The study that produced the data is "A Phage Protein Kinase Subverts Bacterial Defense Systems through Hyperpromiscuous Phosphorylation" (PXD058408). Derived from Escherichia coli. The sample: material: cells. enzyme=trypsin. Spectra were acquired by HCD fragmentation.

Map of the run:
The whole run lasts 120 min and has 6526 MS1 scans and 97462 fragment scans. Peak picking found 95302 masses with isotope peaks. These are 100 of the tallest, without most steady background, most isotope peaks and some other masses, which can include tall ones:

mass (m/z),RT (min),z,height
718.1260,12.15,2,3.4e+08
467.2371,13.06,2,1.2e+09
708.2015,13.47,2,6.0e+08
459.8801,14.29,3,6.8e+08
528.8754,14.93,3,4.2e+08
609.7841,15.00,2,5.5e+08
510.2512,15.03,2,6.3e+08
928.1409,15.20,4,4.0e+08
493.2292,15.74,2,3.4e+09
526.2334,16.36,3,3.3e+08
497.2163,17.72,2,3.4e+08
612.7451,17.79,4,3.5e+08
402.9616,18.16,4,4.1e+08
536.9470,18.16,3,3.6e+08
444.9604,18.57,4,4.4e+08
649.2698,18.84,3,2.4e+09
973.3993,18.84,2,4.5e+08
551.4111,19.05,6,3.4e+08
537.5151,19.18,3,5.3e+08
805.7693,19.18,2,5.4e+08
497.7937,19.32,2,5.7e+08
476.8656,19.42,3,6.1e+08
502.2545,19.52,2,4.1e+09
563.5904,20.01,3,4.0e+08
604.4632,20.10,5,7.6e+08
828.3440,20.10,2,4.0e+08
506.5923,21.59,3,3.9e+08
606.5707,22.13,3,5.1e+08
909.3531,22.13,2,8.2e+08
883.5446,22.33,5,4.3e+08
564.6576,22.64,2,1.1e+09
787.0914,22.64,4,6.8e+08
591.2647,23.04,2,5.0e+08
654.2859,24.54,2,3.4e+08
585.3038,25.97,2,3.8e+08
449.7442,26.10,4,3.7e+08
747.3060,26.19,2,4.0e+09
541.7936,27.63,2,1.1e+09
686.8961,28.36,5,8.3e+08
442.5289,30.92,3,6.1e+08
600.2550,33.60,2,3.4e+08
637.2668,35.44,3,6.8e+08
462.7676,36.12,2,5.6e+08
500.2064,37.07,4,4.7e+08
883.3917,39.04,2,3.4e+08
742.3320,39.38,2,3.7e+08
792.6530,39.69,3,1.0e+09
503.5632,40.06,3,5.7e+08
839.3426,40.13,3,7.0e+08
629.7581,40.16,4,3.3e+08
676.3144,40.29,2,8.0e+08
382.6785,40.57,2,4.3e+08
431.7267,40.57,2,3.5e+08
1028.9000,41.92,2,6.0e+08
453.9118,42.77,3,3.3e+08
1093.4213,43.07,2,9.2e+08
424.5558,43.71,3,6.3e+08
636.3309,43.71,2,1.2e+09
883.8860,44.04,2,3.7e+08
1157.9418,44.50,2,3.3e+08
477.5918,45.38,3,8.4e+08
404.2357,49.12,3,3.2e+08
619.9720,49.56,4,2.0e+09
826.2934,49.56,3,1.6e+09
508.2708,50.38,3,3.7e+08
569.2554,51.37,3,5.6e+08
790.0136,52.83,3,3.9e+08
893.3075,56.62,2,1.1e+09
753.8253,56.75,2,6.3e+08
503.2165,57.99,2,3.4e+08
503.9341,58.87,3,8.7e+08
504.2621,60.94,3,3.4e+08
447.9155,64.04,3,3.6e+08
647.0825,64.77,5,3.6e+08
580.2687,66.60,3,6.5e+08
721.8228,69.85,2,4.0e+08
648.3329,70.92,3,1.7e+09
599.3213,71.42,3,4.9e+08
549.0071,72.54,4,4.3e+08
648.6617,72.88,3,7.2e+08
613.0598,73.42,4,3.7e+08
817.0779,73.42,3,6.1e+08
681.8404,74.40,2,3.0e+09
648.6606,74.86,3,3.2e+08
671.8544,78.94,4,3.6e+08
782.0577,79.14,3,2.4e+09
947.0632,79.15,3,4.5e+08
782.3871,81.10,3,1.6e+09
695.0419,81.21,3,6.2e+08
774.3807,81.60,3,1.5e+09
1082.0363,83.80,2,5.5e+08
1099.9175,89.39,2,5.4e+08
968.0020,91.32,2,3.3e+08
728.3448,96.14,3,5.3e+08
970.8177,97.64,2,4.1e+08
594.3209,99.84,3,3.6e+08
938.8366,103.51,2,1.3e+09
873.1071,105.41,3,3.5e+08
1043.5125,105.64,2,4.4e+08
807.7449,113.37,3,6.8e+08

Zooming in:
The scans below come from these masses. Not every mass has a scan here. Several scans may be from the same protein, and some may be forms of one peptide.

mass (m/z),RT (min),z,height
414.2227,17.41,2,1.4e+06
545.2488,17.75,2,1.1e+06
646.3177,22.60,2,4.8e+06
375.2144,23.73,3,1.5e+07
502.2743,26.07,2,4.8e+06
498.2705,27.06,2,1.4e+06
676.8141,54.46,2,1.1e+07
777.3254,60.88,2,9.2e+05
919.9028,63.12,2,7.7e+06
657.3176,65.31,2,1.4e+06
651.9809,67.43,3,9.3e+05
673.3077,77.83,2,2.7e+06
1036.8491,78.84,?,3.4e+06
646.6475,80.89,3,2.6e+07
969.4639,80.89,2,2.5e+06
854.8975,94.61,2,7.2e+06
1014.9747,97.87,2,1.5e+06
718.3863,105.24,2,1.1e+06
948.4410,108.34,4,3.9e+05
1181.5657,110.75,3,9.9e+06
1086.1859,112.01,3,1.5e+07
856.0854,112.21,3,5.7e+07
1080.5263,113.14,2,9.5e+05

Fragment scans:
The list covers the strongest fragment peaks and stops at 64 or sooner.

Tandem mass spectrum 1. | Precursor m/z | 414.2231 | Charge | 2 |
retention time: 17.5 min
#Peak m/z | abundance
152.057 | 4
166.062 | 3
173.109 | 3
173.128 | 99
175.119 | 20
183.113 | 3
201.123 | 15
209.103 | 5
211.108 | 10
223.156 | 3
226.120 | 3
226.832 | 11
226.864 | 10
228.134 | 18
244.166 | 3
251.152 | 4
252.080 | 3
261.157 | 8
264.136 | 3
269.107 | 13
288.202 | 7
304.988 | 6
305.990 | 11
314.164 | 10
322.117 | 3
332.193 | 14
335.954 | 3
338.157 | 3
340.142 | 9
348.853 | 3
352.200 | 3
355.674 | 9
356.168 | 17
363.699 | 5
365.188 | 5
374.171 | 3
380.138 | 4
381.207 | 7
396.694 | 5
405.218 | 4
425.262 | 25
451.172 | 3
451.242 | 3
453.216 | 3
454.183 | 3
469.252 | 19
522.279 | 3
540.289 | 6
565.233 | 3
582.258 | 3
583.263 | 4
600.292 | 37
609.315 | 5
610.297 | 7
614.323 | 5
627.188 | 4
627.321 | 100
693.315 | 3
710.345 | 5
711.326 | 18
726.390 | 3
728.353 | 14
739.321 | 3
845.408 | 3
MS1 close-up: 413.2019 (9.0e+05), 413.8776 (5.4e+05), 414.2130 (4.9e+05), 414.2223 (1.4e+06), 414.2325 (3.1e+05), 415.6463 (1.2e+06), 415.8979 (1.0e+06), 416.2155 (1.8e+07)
Possible sequences:
  TVSDHIR | high
From: Purine nucleoside phosphorylase DeoD-type (deoD, P0ABP9)
Peak labels: 173.13 is a2, 175.12 is y1, 183.11 is b2-H2O, 201.12 is b2, 223.16 is internal-HI-CO, 251.15 is internal-HI, 288.20 is y2, 314.16 is y5++, 363.70 is y6++, 405.22 is precursor-H2O++, 425.26 is y3, 522.28 is y4-H2O, 540.29 is y4, 609.32 is y5-H2O, 610.30 is y5-NH3, 627.32 is y5, 726.39 is y6

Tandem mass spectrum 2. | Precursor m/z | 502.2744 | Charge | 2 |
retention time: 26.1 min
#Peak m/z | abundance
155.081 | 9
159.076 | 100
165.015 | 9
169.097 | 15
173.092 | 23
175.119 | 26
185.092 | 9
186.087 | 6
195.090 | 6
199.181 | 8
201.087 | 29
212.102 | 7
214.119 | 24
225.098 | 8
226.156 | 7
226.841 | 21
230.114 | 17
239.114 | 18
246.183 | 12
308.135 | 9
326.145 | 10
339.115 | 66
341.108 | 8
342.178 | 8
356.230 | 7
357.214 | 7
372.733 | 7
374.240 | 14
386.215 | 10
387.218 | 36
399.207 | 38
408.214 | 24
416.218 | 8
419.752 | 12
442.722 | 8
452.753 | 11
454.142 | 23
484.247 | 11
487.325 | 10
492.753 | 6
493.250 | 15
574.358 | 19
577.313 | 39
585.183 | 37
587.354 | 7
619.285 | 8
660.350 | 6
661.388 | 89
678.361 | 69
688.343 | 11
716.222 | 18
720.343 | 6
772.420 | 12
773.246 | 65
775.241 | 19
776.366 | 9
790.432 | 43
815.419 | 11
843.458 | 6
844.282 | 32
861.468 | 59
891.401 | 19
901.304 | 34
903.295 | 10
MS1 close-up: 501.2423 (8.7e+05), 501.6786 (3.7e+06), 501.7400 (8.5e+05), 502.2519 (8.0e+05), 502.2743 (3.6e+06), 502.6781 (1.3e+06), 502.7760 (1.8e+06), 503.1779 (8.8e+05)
Possible sequences:
  AAAESSIQVK | high
From: DNA-directed RNA polymerase subunit beta' (rpoC, P0A8T8)
Peak labels: 214.12 is b3, 246.18 is y2, 356.23 is y3-H2O, 357.21 is y3-NH3, 374.24 is y3, 416.22 is internal-SSIQ, 487.33 is y4, 574.36 is y5, 661.39 is y6, 772.42 is y7-H2O, 790.43 is y7, 843.46 is y8-H2O, 861.47 is y8
Likely co-fragmented peptide: TSHTSIMAR/2 at m/z 502.25, with 175.12 is y1, 326.15 is b3, 577.31 is y5, 678.36 is y6, 815.42 is y7

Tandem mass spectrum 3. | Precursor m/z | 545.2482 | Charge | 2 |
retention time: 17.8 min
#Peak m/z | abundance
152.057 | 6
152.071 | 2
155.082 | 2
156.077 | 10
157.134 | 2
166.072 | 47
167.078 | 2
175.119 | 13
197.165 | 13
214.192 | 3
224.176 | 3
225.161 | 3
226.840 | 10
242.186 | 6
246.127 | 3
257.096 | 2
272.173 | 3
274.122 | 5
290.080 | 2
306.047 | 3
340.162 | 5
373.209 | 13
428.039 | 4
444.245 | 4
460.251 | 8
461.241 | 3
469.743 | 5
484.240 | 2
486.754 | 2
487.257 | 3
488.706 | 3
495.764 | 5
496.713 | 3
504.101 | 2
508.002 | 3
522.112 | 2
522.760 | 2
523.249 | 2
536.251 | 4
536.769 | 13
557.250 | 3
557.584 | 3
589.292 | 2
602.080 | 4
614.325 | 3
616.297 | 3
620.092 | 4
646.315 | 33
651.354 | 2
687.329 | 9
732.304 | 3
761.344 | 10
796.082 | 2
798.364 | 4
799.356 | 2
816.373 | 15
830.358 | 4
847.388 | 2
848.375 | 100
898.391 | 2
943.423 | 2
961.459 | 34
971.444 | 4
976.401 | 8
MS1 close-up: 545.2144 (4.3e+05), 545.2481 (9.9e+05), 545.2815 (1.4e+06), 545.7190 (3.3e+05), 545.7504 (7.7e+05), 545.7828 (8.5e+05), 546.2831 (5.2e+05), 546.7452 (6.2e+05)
Possible sequences:
  LC[Carbamidomethyl]EANEPEK | fairly high
From: Uncharacterized protein YebO (yebO, Q8XCN8)
Peak labels: 246.13 is a2, 274.12 is b2, 373.21 is y3, 484.24 is y4-H2O, 488.71 is y8++, 616.30 is y5, 687.33 is y6, 798.36 is y7-H2O, 799.36 is y7-NH3, 816.37 is y7, 976.40 is y8

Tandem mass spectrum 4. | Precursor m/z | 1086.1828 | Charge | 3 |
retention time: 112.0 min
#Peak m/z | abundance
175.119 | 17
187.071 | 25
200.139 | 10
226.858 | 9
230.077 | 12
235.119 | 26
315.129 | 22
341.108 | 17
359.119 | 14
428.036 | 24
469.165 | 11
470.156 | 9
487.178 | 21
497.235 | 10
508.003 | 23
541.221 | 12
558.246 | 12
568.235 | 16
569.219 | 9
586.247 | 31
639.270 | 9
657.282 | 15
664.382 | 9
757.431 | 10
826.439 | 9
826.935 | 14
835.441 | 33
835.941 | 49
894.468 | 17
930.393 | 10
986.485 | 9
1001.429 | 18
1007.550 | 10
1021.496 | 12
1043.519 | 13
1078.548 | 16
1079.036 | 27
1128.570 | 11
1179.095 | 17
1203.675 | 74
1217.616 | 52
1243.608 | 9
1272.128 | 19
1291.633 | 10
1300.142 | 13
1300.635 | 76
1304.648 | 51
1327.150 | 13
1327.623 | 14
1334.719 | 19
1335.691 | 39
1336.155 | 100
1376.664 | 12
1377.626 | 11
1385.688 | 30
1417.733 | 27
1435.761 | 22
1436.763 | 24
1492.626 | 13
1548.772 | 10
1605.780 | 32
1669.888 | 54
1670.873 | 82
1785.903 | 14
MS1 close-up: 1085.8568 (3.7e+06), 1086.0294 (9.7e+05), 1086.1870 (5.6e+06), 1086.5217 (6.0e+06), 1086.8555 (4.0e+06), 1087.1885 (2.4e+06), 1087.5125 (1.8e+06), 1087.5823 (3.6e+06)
Possible sequences: no peptide assigned

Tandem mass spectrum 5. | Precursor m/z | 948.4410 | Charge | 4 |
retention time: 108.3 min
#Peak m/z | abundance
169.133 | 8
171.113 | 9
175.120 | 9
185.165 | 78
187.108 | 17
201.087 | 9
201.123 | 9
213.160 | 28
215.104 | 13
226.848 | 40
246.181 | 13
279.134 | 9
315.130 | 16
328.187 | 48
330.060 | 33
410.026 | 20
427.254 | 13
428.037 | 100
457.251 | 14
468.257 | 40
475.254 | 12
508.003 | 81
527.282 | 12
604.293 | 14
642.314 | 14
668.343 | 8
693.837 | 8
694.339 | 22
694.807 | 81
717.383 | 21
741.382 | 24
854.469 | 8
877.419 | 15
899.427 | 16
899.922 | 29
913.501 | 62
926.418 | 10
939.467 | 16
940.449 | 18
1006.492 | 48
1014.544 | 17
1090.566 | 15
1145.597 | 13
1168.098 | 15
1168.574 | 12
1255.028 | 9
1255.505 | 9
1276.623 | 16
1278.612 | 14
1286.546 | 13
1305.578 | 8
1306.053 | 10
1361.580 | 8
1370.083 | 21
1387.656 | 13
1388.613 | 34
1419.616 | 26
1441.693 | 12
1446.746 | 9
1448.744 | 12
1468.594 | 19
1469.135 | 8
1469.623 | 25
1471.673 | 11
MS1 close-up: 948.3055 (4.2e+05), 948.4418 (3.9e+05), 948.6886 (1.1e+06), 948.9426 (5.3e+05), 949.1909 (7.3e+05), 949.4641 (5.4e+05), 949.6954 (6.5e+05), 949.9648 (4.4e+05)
Possible sequences:
  LVDVAQDLVVTEDDC[Glutathione]GTHEGIMMTPVIEGGDVK | medium
From: DNA-directed RNA polymerase subunit beta' (rpoC, P0A8T8), if the peptide is right
Peak labels: 185.17 is a2, 213.16 is b2, 246.18 is y2, 315.13 is internal-AQD, 328.19 is b3, 427.25 is b4, 457.25 is y9++, 475.25 is y5, 604.29 is y6, 717.38 is y7, 741.38 is b7, 854.47 is b8, 913.50 is y9, 1014.54 is y10, 1145.60 is y11, 1255.03 is y21++, 1276.62 is y12, 1361.58 is y23-NH3++, 1370.08 is y23++, 1419.62 is y24++, 1446.75 is y14, 1469.14 is y25++

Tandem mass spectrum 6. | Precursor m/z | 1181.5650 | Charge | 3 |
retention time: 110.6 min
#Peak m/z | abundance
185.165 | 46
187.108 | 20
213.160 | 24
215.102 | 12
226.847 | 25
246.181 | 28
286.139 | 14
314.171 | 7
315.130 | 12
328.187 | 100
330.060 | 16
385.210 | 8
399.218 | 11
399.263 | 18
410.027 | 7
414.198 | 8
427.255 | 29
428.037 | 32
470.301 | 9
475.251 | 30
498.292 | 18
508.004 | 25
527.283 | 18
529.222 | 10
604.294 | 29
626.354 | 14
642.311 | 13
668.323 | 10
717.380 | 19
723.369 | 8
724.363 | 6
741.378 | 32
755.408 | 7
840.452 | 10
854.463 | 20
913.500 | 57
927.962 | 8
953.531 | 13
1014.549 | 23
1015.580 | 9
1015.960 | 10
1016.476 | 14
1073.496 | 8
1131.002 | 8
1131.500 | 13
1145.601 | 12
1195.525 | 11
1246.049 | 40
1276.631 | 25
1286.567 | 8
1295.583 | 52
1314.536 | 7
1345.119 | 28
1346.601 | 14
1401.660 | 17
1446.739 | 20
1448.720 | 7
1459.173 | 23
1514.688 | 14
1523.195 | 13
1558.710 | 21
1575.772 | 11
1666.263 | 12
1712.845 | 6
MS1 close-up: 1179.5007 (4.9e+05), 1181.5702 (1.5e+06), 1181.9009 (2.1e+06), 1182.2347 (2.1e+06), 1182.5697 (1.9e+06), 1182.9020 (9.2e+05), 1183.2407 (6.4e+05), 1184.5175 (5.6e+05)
Possible sequences:
  LVDVAQDLVVTEDDC[Carbamidomethyl]GTHEGIMMTPVIEGGDVK | high
From: DNA-directed RNA polymerase subunit beta' (rpoC, P0A8T8)
Peak labels: 185.17 is a2, 187.11 is internal-VD-CO, 213.16 is b2, 215.10 is internal-VD, 246.18 is y2, 286.14 is internal-DVA, 314.17 is internal-VDV, 315.13 is internal-AQD, 328.19 is b3, 385.21 is internal-VDVA, 399.26 is a4, 414.20 is internal-DVAQ, 427.26 is b4, 470.30 is a5, 475.25 is y5, 498.29 is b5, 604.29 is y6, 626.35 is b6, 717.38 is y7, 723.37 is b7-H2O, 724.36 is b7-NH3, 741.38 is b7, 854.46 is b8, 913.50 is y9, 953.53 is b9, 1014.55 is y10, 1015.96 is y19++, 1073.50 is y20++, 1131.00 is y21++, 1131.50 is y21++ 13C, 1145.60 is y11, 1195.53 is y22++, 1246.05 is y23++, 1276.63 is y12, 1286.57 is y24-H2O++, 1295.58 is y24++, 1345.12 is y25++, 1401.66 is y26++, 1446.74 is y14, 1459.17 is y27++, 1514.69 is y28-NH3++, 1523.20 is y28++, 1558.71 is y29++, 1575.77 is y15, 1712.85 is y16

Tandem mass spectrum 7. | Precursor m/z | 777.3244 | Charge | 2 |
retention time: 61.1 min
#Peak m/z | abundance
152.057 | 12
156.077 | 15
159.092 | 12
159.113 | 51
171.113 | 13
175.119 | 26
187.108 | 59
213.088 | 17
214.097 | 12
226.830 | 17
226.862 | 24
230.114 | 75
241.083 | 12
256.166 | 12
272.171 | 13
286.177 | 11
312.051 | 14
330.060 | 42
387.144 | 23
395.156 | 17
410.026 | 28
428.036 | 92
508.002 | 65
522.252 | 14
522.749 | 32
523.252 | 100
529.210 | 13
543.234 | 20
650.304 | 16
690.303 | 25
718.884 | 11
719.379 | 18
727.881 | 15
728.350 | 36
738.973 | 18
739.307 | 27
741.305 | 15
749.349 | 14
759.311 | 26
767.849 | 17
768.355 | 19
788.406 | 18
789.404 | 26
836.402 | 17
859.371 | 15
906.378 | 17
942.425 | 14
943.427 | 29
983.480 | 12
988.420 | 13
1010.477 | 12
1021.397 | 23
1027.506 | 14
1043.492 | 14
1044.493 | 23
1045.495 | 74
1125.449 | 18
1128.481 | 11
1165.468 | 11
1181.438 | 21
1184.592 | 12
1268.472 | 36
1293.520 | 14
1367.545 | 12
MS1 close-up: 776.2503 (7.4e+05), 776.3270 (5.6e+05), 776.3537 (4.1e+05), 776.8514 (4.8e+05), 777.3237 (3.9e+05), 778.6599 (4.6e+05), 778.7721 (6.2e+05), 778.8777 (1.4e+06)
Possible sequences:
  SVVSC[Carbamidomethyl]DTDFGVC[Carbamidomethyl]AH | high
From: DNA-directed RNA polymerase subunit beta' (rpoC, P0A8T8)
Peak labels: 156.08 is y1, 159.11 is a2, 187.11 is b2, 286.18 is b3, 387.14 is y3, 543.23 is y5, 690.30 is y6, 906.38 is y8, 1021.40 is y9, 1181.44 is y10, 1268.47 is y11, 1367.55 is y12

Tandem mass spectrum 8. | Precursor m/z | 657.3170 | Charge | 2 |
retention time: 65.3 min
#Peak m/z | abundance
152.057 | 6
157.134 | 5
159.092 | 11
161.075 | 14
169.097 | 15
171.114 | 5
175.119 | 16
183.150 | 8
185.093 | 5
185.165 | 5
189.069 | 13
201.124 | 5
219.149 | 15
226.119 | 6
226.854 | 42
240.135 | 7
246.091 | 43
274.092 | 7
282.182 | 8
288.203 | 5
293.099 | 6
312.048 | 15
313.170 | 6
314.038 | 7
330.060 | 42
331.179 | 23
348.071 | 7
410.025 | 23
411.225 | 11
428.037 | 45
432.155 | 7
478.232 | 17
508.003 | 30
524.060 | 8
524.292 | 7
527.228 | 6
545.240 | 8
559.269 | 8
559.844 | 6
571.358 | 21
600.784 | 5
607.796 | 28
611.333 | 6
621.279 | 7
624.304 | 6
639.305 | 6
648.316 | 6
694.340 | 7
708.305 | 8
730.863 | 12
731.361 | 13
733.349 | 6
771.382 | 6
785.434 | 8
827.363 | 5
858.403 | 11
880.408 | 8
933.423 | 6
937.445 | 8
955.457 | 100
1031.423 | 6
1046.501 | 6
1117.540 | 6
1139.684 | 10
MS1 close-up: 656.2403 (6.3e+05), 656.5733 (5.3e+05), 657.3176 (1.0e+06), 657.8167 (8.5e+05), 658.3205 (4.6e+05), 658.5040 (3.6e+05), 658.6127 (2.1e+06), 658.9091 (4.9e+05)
Possible sequences:
  GMGIPSC[Carbamidomethyl]SIYTK | high
From: Purine nucleoside phosphorylase DeoD-type (deoD, P0ABP9)
Peak labels: 161.08 is a2, 189.07 is b2, 246.09 is b3, 411.23 is y3, 432.16 is internal-PSC[Carbamidomethyl]S, 478.23 is y8++, 545.24 is internal-PSC[Carbamidomethyl]SI, 648.32 is precursor-H2O++, 708.31 is internal-PSC[Carbamidomethyl]SIY, 858.40 is y7, 937.45 is y8-H2O, 955.46 is y8

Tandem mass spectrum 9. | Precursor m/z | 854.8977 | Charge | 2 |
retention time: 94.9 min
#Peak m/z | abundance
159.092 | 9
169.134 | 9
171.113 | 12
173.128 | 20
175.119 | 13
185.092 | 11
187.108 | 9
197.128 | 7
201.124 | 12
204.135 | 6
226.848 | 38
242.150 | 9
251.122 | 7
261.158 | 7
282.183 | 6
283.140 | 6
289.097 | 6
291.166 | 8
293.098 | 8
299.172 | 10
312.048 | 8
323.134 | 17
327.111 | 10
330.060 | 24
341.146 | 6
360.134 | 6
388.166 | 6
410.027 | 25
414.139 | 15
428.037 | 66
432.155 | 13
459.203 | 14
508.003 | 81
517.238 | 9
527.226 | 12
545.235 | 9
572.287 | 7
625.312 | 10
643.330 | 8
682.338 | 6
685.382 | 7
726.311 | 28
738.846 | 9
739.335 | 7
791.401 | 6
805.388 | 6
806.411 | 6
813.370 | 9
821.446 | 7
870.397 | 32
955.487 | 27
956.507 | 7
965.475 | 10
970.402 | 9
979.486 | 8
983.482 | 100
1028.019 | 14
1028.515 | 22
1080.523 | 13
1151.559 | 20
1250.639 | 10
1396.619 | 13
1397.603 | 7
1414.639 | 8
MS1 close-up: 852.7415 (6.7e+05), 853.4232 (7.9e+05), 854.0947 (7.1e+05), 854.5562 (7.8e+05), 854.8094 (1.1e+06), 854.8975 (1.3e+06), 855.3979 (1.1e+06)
Possible sequences:
  ISVMGHGMGIPSC[Carbamidomethyl]SIY | high
From: Purine nucleoside phosphorylase DeoD-type (deoD, P0ABP9)
Peak labels: 173.13 is a2, 201.12 is b2, 282.18 is b3-H2O, 432.16 is internal-PSC[Carbamidomethyl]S, 545.24 is internal-PSC[Carbamidomethyl]SI, 625.31 is b6, 682.34 is b7, 726.31 is y6, 813.37 is b8, 870.40 is b9, 955.49 is a10, 965.48 is b10-H2O, 983.48 is b10, 1080.52 is b11, 1396.62 is b14-H2O, 1414.64 is b14

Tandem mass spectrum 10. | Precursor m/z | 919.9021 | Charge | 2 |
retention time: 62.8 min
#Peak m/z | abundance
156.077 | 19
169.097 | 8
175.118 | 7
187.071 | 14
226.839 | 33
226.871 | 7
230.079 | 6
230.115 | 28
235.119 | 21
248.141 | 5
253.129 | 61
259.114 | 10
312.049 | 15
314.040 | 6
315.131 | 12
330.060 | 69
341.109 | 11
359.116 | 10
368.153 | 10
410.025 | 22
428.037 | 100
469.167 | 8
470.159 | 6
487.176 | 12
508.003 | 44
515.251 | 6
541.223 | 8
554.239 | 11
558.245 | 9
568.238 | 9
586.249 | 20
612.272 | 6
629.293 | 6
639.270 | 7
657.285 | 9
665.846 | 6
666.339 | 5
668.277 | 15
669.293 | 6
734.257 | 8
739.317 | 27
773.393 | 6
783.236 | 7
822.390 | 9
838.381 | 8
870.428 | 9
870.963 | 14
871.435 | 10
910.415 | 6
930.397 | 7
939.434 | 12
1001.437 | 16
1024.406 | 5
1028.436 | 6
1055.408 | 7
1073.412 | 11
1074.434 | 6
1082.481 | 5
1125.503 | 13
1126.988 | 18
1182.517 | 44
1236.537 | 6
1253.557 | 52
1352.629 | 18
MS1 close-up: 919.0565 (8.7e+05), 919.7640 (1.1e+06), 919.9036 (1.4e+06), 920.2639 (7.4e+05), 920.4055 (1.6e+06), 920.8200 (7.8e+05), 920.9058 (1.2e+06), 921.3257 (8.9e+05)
Possible sequences:
  GDGEQVAGGETVANWDPH | high
From: DNA-directed RNA polymerase subunit beta' (rpoC, P0A8T8)
Peak labels: 156.08 is y1, 187.07 is internal-GE, 230.08 is b3, 235.12 is y2-H2O, 253.13 is y2, 315.13 is internal-GEQ, 341.11 is b4-H2O, 359.12 is b4, 368.15 is y3, 469.17 is b5-H2O, 470.16 is b5-NH3, 487.18 is b5, 554.24 is y4, 568.24 is b6-H2O, 586.25 is b6, 629.29 is a7, 639.27 is b7-H2O, 657.29 is b7, 668.28 is y5, 739.32 is y6, 838.38 is y7, 939.43 is y8, 1082.48 is b12-H2O, 1125.50 is y10, 1182.52 is y11, 1236.54 is y12-NH3, 1253.56 is y12, 1352.63 is y13

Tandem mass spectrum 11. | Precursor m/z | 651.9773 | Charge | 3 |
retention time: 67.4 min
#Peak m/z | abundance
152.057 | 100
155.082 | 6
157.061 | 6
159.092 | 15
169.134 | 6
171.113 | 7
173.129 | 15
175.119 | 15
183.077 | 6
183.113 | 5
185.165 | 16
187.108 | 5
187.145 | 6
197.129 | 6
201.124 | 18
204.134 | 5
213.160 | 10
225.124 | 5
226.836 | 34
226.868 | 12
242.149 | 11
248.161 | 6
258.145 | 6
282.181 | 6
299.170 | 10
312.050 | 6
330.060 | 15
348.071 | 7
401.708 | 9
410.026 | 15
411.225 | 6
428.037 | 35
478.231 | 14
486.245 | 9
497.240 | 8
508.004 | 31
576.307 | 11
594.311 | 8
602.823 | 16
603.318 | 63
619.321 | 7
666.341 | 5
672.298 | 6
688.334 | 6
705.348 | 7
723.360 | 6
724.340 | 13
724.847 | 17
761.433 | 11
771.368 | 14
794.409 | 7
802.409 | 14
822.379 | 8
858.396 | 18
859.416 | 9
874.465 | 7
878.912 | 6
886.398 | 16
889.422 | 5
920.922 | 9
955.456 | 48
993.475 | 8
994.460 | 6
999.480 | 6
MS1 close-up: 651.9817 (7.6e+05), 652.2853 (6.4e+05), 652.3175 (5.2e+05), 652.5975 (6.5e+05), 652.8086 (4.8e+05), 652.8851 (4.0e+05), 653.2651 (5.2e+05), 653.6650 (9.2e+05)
Relative to scan 8, this peptide measures about 640.29 Da heavier. Shared peaks include that scan's y3, y7, y8 and y8++. Moved by the same mass: scan 8's b3 to 886.40 (b9 here).
Possible sequences:
  ISVMGHGM[Oxidation]GIPSC[Carbamidomethyl]SIYTK | low
  ISVM[Oxidation]GHGMGIPSC[Carbamidomethyl]SIYTK | low
These differ only in where the modification sits.
From: Purine nucleoside phosphorylase DeoD-type (deoD, P0ABP9)
Peak labels (best match): 173.13 is a2, 183.11 is b2-H2O, 201.12 is b2, 248.16 is y2, 282.18 is b3-H2O, 411.23 is y3, 478.23 is y8++, 594.31 is y5-NH3, 672.30 is b13++, 771.37 is y6, 858.40 is y7, 886.40 is b9, 920.92 is y17++, 955.46 is y8, 999.48 is b10

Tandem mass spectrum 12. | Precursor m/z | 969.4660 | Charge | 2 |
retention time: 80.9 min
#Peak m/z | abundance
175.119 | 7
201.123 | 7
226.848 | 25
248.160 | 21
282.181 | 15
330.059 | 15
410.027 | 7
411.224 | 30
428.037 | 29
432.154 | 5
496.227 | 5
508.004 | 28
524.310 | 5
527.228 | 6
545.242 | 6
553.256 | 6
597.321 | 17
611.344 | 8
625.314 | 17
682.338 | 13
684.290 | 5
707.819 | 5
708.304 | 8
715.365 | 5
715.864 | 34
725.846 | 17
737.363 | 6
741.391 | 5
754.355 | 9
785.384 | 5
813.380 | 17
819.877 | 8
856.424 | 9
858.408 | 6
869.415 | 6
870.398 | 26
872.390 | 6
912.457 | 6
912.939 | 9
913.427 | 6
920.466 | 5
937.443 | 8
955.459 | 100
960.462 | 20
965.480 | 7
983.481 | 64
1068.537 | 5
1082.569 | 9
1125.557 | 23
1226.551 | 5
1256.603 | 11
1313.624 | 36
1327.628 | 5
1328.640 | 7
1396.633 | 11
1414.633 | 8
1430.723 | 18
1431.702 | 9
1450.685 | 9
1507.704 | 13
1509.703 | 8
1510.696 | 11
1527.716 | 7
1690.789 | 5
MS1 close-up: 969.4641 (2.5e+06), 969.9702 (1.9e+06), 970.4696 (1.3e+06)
Compared with scan 9, this peptide measures about 229.14 Da heavier. Recurring here: scan 9's b2, b6, b7, b8, b9, b10 and b14. Shifted by that mass: that scan's y6 to 955.46 (y8 here).
Possible sequences:
  ISVMGHGMGIPSC[Carbamidomethyl]SIYTK | high
From: Purine nucleoside phosphorylase DeoD-type (deoD, P0ABP9)
Peak labels: 201.12 is b2, 248.16 is y2, 282.18 is b3-H2O, 411.22 is y3, 432.15 is internal-PSC[Carbamidomethyl]S, 524.31 is y4, 545.24 is internal-PSC[Carbamidomethyl]SI, 597.32 is a6, 611.34 is y5, 625.31 is b6, 682.34 is b7, 707.82 is b14++, 708.30 is internal-PSC[Carbamidomethyl]SIY, 725.85 is y13++, 754.36 is y14++, 785.38 is a8, 813.38 is b8, 819.88 is y15++, 858.41 is y7, 869.42 is y16++, 870.40 is b9, 912.94 is y17++, 937.44 is y8-H2O, 955.46 is y8, 960.46 is precursor-H2O++, 965.48 is b10-H2O, 983.48 is b10, 1068.54 is y9, 1125.56 is y10, 1256.60 is y11, 1313.62 is y12, 1396.63 is b14-H2O, 1414.63 is b14, 1450.69 is y13, 1507.70 is y14, 1509.70 is b15-H2O, 1510.70 is b15-H2O 13C, 1527.72 is b15, 1690.79 is b16

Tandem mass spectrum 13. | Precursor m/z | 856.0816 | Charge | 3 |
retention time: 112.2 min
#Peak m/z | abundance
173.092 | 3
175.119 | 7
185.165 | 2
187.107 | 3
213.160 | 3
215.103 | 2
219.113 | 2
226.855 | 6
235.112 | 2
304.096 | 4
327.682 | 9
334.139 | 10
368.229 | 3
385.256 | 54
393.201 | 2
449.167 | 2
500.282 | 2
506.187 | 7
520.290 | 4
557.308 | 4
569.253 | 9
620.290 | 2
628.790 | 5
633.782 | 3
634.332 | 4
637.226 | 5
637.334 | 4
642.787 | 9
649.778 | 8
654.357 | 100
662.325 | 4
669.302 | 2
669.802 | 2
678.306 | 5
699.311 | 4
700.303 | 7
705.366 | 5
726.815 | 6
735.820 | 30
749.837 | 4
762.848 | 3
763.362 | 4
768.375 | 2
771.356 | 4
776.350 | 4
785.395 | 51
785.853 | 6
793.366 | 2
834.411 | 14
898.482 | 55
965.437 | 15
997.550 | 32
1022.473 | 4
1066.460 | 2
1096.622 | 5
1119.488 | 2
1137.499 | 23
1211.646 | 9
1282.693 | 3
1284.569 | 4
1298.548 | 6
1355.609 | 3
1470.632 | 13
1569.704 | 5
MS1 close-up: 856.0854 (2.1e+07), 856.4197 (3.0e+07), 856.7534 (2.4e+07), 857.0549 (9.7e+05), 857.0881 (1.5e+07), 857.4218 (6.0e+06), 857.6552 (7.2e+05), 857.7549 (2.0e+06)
Possible sequences:
  ATPHINAEMGDFADVVLMPGDPLR | fairly high
From: Purine nucleoside phosphorylase DeoD-type (deoD, P0ABP9)
Peak labels: 173.09 is b2, 175.12 is y1, 185.17 is internal-VL-CO, 187.11 is internal-DV-CO, 213.16 is internal-VL, 215.10 is internal-DV, 219.11 is internal-FA, 304.10 is internal-MGD, 327.68 is y6++, 334.14 is internal-DFA, 368.23 is y3-NH3, 385.26 is y3, 393.20 is y7++, 449.17 is internal-DFAD, 500.28 is y4, 520.29 is b5, 557.31 is y5, 569.25 is b11++, 633.78 is b12-H2O++, 634.33 is b6, 637.33 is y6-NH3, 642.79 is b12++, 654.36 is y6, 662.33 is internal-PHINAE, 669.30 is b13-H2O++, 669.80 is b13-H2O++ 13C, 678.31 is b13++, 705.37 is b7, 726.82 is b14-H2O++, 735.82 is b14++, 768.38 is y7-NH3, 776.35 is b15-H2O++, 785.40 is y7, 834.41 is b8, 898.48 is y8, 997.55 is y9, 1022.47 is b10, 1096.62 is y10, 1119.49 is b11-H2O, 1137.50 is b11, 1211.65 is y11, 1282.69 is y12, 1284.57 is b12, 1355.61 is b13, 1470.63 is b14, 1569.70 is b15

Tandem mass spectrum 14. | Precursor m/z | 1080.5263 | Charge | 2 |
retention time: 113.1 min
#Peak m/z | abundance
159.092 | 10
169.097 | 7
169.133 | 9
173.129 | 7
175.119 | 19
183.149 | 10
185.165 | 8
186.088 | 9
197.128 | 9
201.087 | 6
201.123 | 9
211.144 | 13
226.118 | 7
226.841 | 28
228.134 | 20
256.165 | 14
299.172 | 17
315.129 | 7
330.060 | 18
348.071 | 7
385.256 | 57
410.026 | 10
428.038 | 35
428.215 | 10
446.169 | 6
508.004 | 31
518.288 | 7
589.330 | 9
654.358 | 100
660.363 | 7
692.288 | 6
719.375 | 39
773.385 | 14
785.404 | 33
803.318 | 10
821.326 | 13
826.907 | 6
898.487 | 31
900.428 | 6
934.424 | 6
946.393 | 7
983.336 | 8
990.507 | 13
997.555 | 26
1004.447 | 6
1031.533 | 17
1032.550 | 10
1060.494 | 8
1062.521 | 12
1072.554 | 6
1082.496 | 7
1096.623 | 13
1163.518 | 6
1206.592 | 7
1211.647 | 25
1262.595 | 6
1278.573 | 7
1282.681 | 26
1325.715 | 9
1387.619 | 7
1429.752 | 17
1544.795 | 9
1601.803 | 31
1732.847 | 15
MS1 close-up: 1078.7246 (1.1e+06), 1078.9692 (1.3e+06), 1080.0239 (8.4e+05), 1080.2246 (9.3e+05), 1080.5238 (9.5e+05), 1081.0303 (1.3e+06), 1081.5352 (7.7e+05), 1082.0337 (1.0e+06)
Against scan 13, this peptide measures about 406.18 Da lighter. The peaks in common include scan 13's y3, y6, y7, y8, y9, y10, y11 and y12. Shifted by that mass: that scan's b8 to 428.22 (b4 here), b15 to 1163.52 (b11 here).
Possible sequences:
  INAEMGDFADVVLMPGDPLR | high
From: Purine nucleoside phosphorylase DeoD-type (deoD, P0ABP9)
Peak labels: 175.12 is y1, 183.15 is internal-PL-CO, 186.09 is internal-NA, 201.09 is internal-AE, 211.14 is internal-PL, 228.13 is b2, 299.17 is b3, 315.13 is internal-NAE, 385.26 is y3, 428.22 is b4, 446.17 is internal-NAEM, 654.36 is y6, 785.40 is y7, 898.49 is y8, 997.56 is y9, 1096.62 is y10, 1163.52 is b11, 1211.65 is y11, 1282.68 is y12, 1429.75 is y13, 1544.80 is y14, 1601.80 is y15, 1732.85 is y16

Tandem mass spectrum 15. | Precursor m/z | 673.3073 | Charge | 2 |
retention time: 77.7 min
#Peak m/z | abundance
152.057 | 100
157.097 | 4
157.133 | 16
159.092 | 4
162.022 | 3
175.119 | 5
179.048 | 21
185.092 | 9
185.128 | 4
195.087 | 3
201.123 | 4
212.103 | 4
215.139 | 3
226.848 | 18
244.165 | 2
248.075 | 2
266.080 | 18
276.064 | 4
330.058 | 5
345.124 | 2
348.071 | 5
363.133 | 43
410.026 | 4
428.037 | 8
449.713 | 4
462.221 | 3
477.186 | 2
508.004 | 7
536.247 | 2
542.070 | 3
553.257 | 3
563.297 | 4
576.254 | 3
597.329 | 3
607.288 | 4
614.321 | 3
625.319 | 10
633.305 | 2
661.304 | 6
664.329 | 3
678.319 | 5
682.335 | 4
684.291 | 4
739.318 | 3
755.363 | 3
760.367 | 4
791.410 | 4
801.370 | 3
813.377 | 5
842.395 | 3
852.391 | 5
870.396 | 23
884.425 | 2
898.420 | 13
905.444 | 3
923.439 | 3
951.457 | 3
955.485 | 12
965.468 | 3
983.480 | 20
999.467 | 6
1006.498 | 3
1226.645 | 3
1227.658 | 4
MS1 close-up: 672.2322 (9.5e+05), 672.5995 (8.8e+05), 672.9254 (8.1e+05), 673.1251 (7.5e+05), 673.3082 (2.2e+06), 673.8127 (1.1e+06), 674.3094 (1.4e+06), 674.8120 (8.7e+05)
Relative to scan 9, this peptide measures about 363.18 Da lighter. Shared peaks include scan 9's b2, b6, b7, b8, b9 and b10. Shifted by that mass: that scan's y6 to 363.13 (y3 here).
Possible sequences:
  ISVMGHGMGIPSC[Carbamidomethyl] | high
From: Purine nucleoside phosphorylase DeoD-type (deoD, P0ABP9)
Peak labels: 179.05 is y1, 201.12 is b2, 266.08 is y2, 345.12 is y3-H2O, 363.13 is y3, 625.32 is b6, 664.33 is b7-H2O, 682.34 is b7, 813.38 is b8, 842.40 is a9, 852.39 is b9-H2O, 870.40 is b9, 955.49 is a10, 965.47 is b10-H2O, 983.48 is b10

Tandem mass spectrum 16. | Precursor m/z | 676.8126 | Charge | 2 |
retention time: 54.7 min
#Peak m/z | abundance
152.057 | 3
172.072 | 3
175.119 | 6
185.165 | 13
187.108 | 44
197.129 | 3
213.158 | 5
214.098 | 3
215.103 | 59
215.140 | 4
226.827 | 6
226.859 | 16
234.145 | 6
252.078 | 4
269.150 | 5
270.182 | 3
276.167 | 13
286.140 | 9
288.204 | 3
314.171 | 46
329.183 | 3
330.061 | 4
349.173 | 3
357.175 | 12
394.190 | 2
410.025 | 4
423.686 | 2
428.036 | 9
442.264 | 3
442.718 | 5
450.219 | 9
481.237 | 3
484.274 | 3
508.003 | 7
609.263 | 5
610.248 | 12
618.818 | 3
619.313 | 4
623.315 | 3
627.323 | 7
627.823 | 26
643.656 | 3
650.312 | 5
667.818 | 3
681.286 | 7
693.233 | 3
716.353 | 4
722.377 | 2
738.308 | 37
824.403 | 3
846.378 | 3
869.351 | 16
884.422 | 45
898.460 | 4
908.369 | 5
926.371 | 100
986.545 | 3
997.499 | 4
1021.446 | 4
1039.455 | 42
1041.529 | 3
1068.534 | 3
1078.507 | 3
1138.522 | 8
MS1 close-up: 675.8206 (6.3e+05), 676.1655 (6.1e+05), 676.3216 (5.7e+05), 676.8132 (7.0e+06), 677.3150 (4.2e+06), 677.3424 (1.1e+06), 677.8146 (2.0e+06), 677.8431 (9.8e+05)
Possible sequences:
  DVVIGMGAC[Carbamidomethyl]TDSK | high
From: Purine nucleoside phosphorylase DeoD-type (deoD, P0ABP9)
Peak labels: 185.17 is internal-VI-CO, 187.11 is a2, 213.16 is internal-VI, 215.10 is b2, 234.15 is y2, 270.18 is internal-VIG, 314.17 is b3, 349.17 is y3, 450.22 is y4, 484.27 is b5, 610.25 is y5, 681.29 is y6, 738.31 is y7, 869.35 is y8, 926.37 is y9, 1021.45 is y10-H2O, 1039.46 is y10, 1138.52 is y11

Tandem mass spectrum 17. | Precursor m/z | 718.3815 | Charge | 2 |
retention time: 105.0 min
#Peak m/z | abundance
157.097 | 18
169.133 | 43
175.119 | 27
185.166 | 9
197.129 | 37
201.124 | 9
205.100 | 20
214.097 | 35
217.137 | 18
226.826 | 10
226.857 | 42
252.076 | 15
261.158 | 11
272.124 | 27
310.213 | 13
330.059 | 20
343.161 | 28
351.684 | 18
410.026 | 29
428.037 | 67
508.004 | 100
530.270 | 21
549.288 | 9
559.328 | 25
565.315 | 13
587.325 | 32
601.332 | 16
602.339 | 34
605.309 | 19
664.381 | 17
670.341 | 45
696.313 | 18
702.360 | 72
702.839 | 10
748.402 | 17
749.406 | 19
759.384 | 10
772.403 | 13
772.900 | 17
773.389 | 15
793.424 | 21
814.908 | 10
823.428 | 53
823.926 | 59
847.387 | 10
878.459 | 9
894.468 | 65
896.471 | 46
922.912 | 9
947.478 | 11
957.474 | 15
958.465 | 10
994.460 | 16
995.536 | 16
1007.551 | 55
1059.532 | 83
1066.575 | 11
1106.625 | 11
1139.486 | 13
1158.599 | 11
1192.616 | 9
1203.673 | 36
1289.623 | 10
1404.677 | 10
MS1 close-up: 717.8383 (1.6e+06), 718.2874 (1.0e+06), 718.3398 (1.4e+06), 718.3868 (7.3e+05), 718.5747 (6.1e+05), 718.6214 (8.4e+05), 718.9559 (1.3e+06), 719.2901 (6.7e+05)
Possible sequences:
  TMPVITEVSGFVR | high
From: DNA-directed RNA polymerase subunit beta' (rpoC, P0A8T8)
Peak labels: 175.12 is y1, 205.10 is a2, 565.32 is y5, 602.34 is y11++, 664.38 is y6, 772.40 is b7, 793.42 is y7, 894.47 is y8, 1007.55 is y9, 1106.63 is y10, 1203.67 is y11

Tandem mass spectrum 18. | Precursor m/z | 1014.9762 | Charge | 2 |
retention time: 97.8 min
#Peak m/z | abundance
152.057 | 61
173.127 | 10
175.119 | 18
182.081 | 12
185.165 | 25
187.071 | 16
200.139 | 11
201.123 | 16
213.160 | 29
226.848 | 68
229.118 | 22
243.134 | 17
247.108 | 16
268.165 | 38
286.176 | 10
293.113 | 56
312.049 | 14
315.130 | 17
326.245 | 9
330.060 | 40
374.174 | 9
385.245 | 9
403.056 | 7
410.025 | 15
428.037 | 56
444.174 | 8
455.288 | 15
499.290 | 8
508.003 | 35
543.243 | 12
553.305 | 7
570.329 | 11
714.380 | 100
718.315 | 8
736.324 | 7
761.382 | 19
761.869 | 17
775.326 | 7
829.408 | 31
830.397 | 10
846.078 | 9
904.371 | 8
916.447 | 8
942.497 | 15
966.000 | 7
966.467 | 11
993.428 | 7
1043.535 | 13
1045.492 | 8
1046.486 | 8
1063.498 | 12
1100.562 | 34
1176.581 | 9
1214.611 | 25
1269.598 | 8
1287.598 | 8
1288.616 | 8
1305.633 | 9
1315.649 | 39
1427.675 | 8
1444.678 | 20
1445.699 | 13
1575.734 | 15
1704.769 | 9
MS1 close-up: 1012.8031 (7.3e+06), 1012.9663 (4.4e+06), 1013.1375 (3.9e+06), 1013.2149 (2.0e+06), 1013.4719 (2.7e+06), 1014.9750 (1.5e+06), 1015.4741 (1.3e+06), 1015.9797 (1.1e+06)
Possible sequences:
  ATIVNAGSSDFLEGEQVEY | high
From: DNA-directed RNA polymerase subunit beta' (rpoC, P0A8T8)
Peak labels: 182.08 is y1, 268.17 is b3-H2O, 286.18 is b3, 293.11 is y2-H2O, 315.13 is internal-GEQ, 385.25 is b4, 444.17 is internal-EGEQ, 499.29 is b5, 553.31 is b6-NH3, 570.33 is b6, 714.38 is b8, 916.45 is b10, 1045.49 is b11-H2O, 1046.49 is b11-NH3, 1063.50 is b11, 1176.58 is b12, 1288.62 is b13-NH3, 1305.63 is b13

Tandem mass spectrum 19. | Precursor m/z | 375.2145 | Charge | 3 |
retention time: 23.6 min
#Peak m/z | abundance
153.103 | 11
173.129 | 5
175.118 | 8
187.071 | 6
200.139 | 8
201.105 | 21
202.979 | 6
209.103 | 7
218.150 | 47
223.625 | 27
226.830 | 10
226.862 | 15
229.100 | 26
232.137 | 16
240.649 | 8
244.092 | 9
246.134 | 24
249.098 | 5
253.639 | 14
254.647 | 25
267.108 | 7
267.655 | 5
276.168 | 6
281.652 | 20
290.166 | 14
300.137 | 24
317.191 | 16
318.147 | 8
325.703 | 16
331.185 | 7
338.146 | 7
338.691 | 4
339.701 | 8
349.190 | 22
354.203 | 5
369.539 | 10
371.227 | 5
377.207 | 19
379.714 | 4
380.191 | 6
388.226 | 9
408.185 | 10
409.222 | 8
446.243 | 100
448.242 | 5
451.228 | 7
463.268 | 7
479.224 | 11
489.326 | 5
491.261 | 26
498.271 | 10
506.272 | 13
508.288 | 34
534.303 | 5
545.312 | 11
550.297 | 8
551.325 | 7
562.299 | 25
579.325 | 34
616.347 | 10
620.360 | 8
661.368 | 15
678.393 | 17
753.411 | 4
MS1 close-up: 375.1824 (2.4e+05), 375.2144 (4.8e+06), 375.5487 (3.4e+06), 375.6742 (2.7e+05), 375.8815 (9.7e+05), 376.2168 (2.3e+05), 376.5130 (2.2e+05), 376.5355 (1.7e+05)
Possible sequences:
  KLEHAVPMAK | high
From: KHG/KDPG aldolase (eda, P0A957)
Peak labels: 200.14 is y2-H2O, 201.11 is internal-PM-CO, 209.10 is internal-HA, 218.15 is y2, 223.63 is y4++, 229.10 is internal-PM, 246.13 is b4-NH3++, 249.10 is internal-EH-H2O, 254.65 is b4++, 267.11 is internal-EH, 281.65 is b5-NH3++, 290.17 is b5++, 300.14 is internal-PMA, 331.19 is b6-NH3++, 338.15 is internal-EHA, 339.70 is b6++, 349.19 is y3, 354.20 is b3-NH3, 369.54 is precursor-NH3+++, 371.23 is b3, 377.21 is y7++, 379.71 is b7-NH3++, 380.19 is internal-LEH, 388.23 is b7++, 446.24 is y4, 451.23 is internal-LEHA, 491.26 is b4-NH3, 498.27 is y9++, 508.29 is b4, 545.31 is y5, 551.33 is a5, 562.30 is b5-NH3, 579.33 is b5, 616.35 is y6, 661.37 is b6-NH3, 678.39 is b6, 753.41 is y7

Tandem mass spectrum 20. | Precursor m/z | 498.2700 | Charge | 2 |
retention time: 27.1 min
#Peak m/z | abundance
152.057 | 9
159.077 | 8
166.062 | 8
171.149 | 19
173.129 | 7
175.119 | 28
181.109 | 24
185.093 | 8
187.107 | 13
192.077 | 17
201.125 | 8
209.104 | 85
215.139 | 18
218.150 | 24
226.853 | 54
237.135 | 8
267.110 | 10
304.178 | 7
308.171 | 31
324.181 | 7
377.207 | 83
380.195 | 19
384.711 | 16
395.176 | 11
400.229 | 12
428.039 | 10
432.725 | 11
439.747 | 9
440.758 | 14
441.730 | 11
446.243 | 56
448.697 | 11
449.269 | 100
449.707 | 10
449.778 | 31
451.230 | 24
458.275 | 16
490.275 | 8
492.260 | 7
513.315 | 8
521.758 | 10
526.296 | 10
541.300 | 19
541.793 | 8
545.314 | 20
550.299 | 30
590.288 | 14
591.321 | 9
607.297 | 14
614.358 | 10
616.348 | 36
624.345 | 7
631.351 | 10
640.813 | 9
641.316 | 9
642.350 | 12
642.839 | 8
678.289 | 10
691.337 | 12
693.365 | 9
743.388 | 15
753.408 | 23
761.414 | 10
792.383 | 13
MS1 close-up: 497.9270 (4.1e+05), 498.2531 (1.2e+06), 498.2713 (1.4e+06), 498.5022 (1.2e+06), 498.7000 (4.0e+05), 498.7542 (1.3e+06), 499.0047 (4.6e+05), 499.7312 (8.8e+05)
Compared with scan 19, the neutral mass is about 128.10 Da lighter. Shared peaks include that scan's y2, y4, y5, y6, y7 and y7++. Moved by the same mass, divided by the ion's charge: scan 19's b4 to 380.20 (b3 here), b5 to 451.23 (b4 here), b6 to 550.30 (b5 here), b7++ to 324.18 (b6++ here).
Possible sequences:
  LEHAVPMAK | high
From: KHG/KDPG aldolase (eda, P0A957)
Peak labels: 201.13 is y2-NH3, 215.14 is a2, 218.15 is y2, 308.17 is internal-HAV, 324.18 is b6++, 377.21 is y7++, 380.20 is b3, 432.73 is y8-H2O++, 441.73 is y8++, 446.24 is y4, 451.23 is b4, 545.31 is y5, 550.30 is b5, 616.35 is y6, 753.41 is y7

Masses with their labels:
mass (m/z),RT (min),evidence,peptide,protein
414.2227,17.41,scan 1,TVSDHIR,deoD
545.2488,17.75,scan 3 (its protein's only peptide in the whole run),LC[Carbamidomethyl]EANEPEK,yebO (rests on one peptide)
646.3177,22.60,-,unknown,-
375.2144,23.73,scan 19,KLEHAVPMAK,eda
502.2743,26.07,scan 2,AAAESSIQVK,rpoC
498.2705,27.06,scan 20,LEHAVPMAK,eda
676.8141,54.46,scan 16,DVVIGMGAC[Carbamidomethyl]TDSK,deoD
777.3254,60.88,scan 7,SVVSC[Carbamidomethyl]DTDFGVC[Carbamidomethyl]AH,rpoC
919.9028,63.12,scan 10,GDGEQVAGGETVANWDPH,rpoC
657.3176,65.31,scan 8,GMGIPSC[Carbamidomethyl]SIYTK,deoD
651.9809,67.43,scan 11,ISVMGHGM[Oxidation]GIPSC[Carbamidomethyl]SIYTK (site uncertain),deoD
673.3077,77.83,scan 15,ISVMGHGMGIPSC[Carbamidomethyl],deoD
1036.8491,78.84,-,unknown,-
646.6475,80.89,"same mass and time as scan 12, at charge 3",ISVMGHGMGIPSC[Carbamidomethyl]SIYTK,deoD
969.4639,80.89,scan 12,ISVMGHGMGIPSC[Carbamidomethyl]SIYTK,deoD
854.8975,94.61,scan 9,ISVMGHGMGIPSC[Carbamidomethyl]SIY,deoD
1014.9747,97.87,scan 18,ATIVNAGSSDFLEGEQVEY,rpoC
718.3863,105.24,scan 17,TMPVITEVSGFVR,rpoC
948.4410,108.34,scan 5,LVDVAQDLVVTEDDC[Glutathione]GTHEGIMMTPVIEGGDVK (uncertain),"rpoC, if the peptide is right"
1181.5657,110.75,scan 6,LVDVAQDLVVTEDDC[Carbamidomethyl]GTHEGIMMTPVIEGGDVK,rpoC
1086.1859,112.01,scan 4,unknown,-
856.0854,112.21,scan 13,ATPHINAEMGDFADVVLMPGDPLR,deoD
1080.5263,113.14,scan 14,INAEMGDFADVVLMPGDPLR,deoD

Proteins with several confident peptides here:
- Scans 1, 8, 9, 11, 12, 13, 14, 15 and 16: 8 peptides of Purine nucleoside phosphorylase DeoD-type (deoD, P0ABP9). These scans cover residues 2-25, 58-75, 103-115 and 202-208 of its 239 residues.
- Scans 2, 6, 7, 10, 17 and 18: 6 peptides of DNA-directed RNA polymerase subunit beta' (rpoC, P0A8T8). These scans cover residues 800-832, 884-897, 944-953, 1006-1036 and 1264-1282 of its 1407 residues. Scan 5 may belong here too.
- Scans 19 and 20: 2 peptides of KHG/KDPG aldolase (eda, P0A957). These scans cover residues 25-34 of its 213 residues.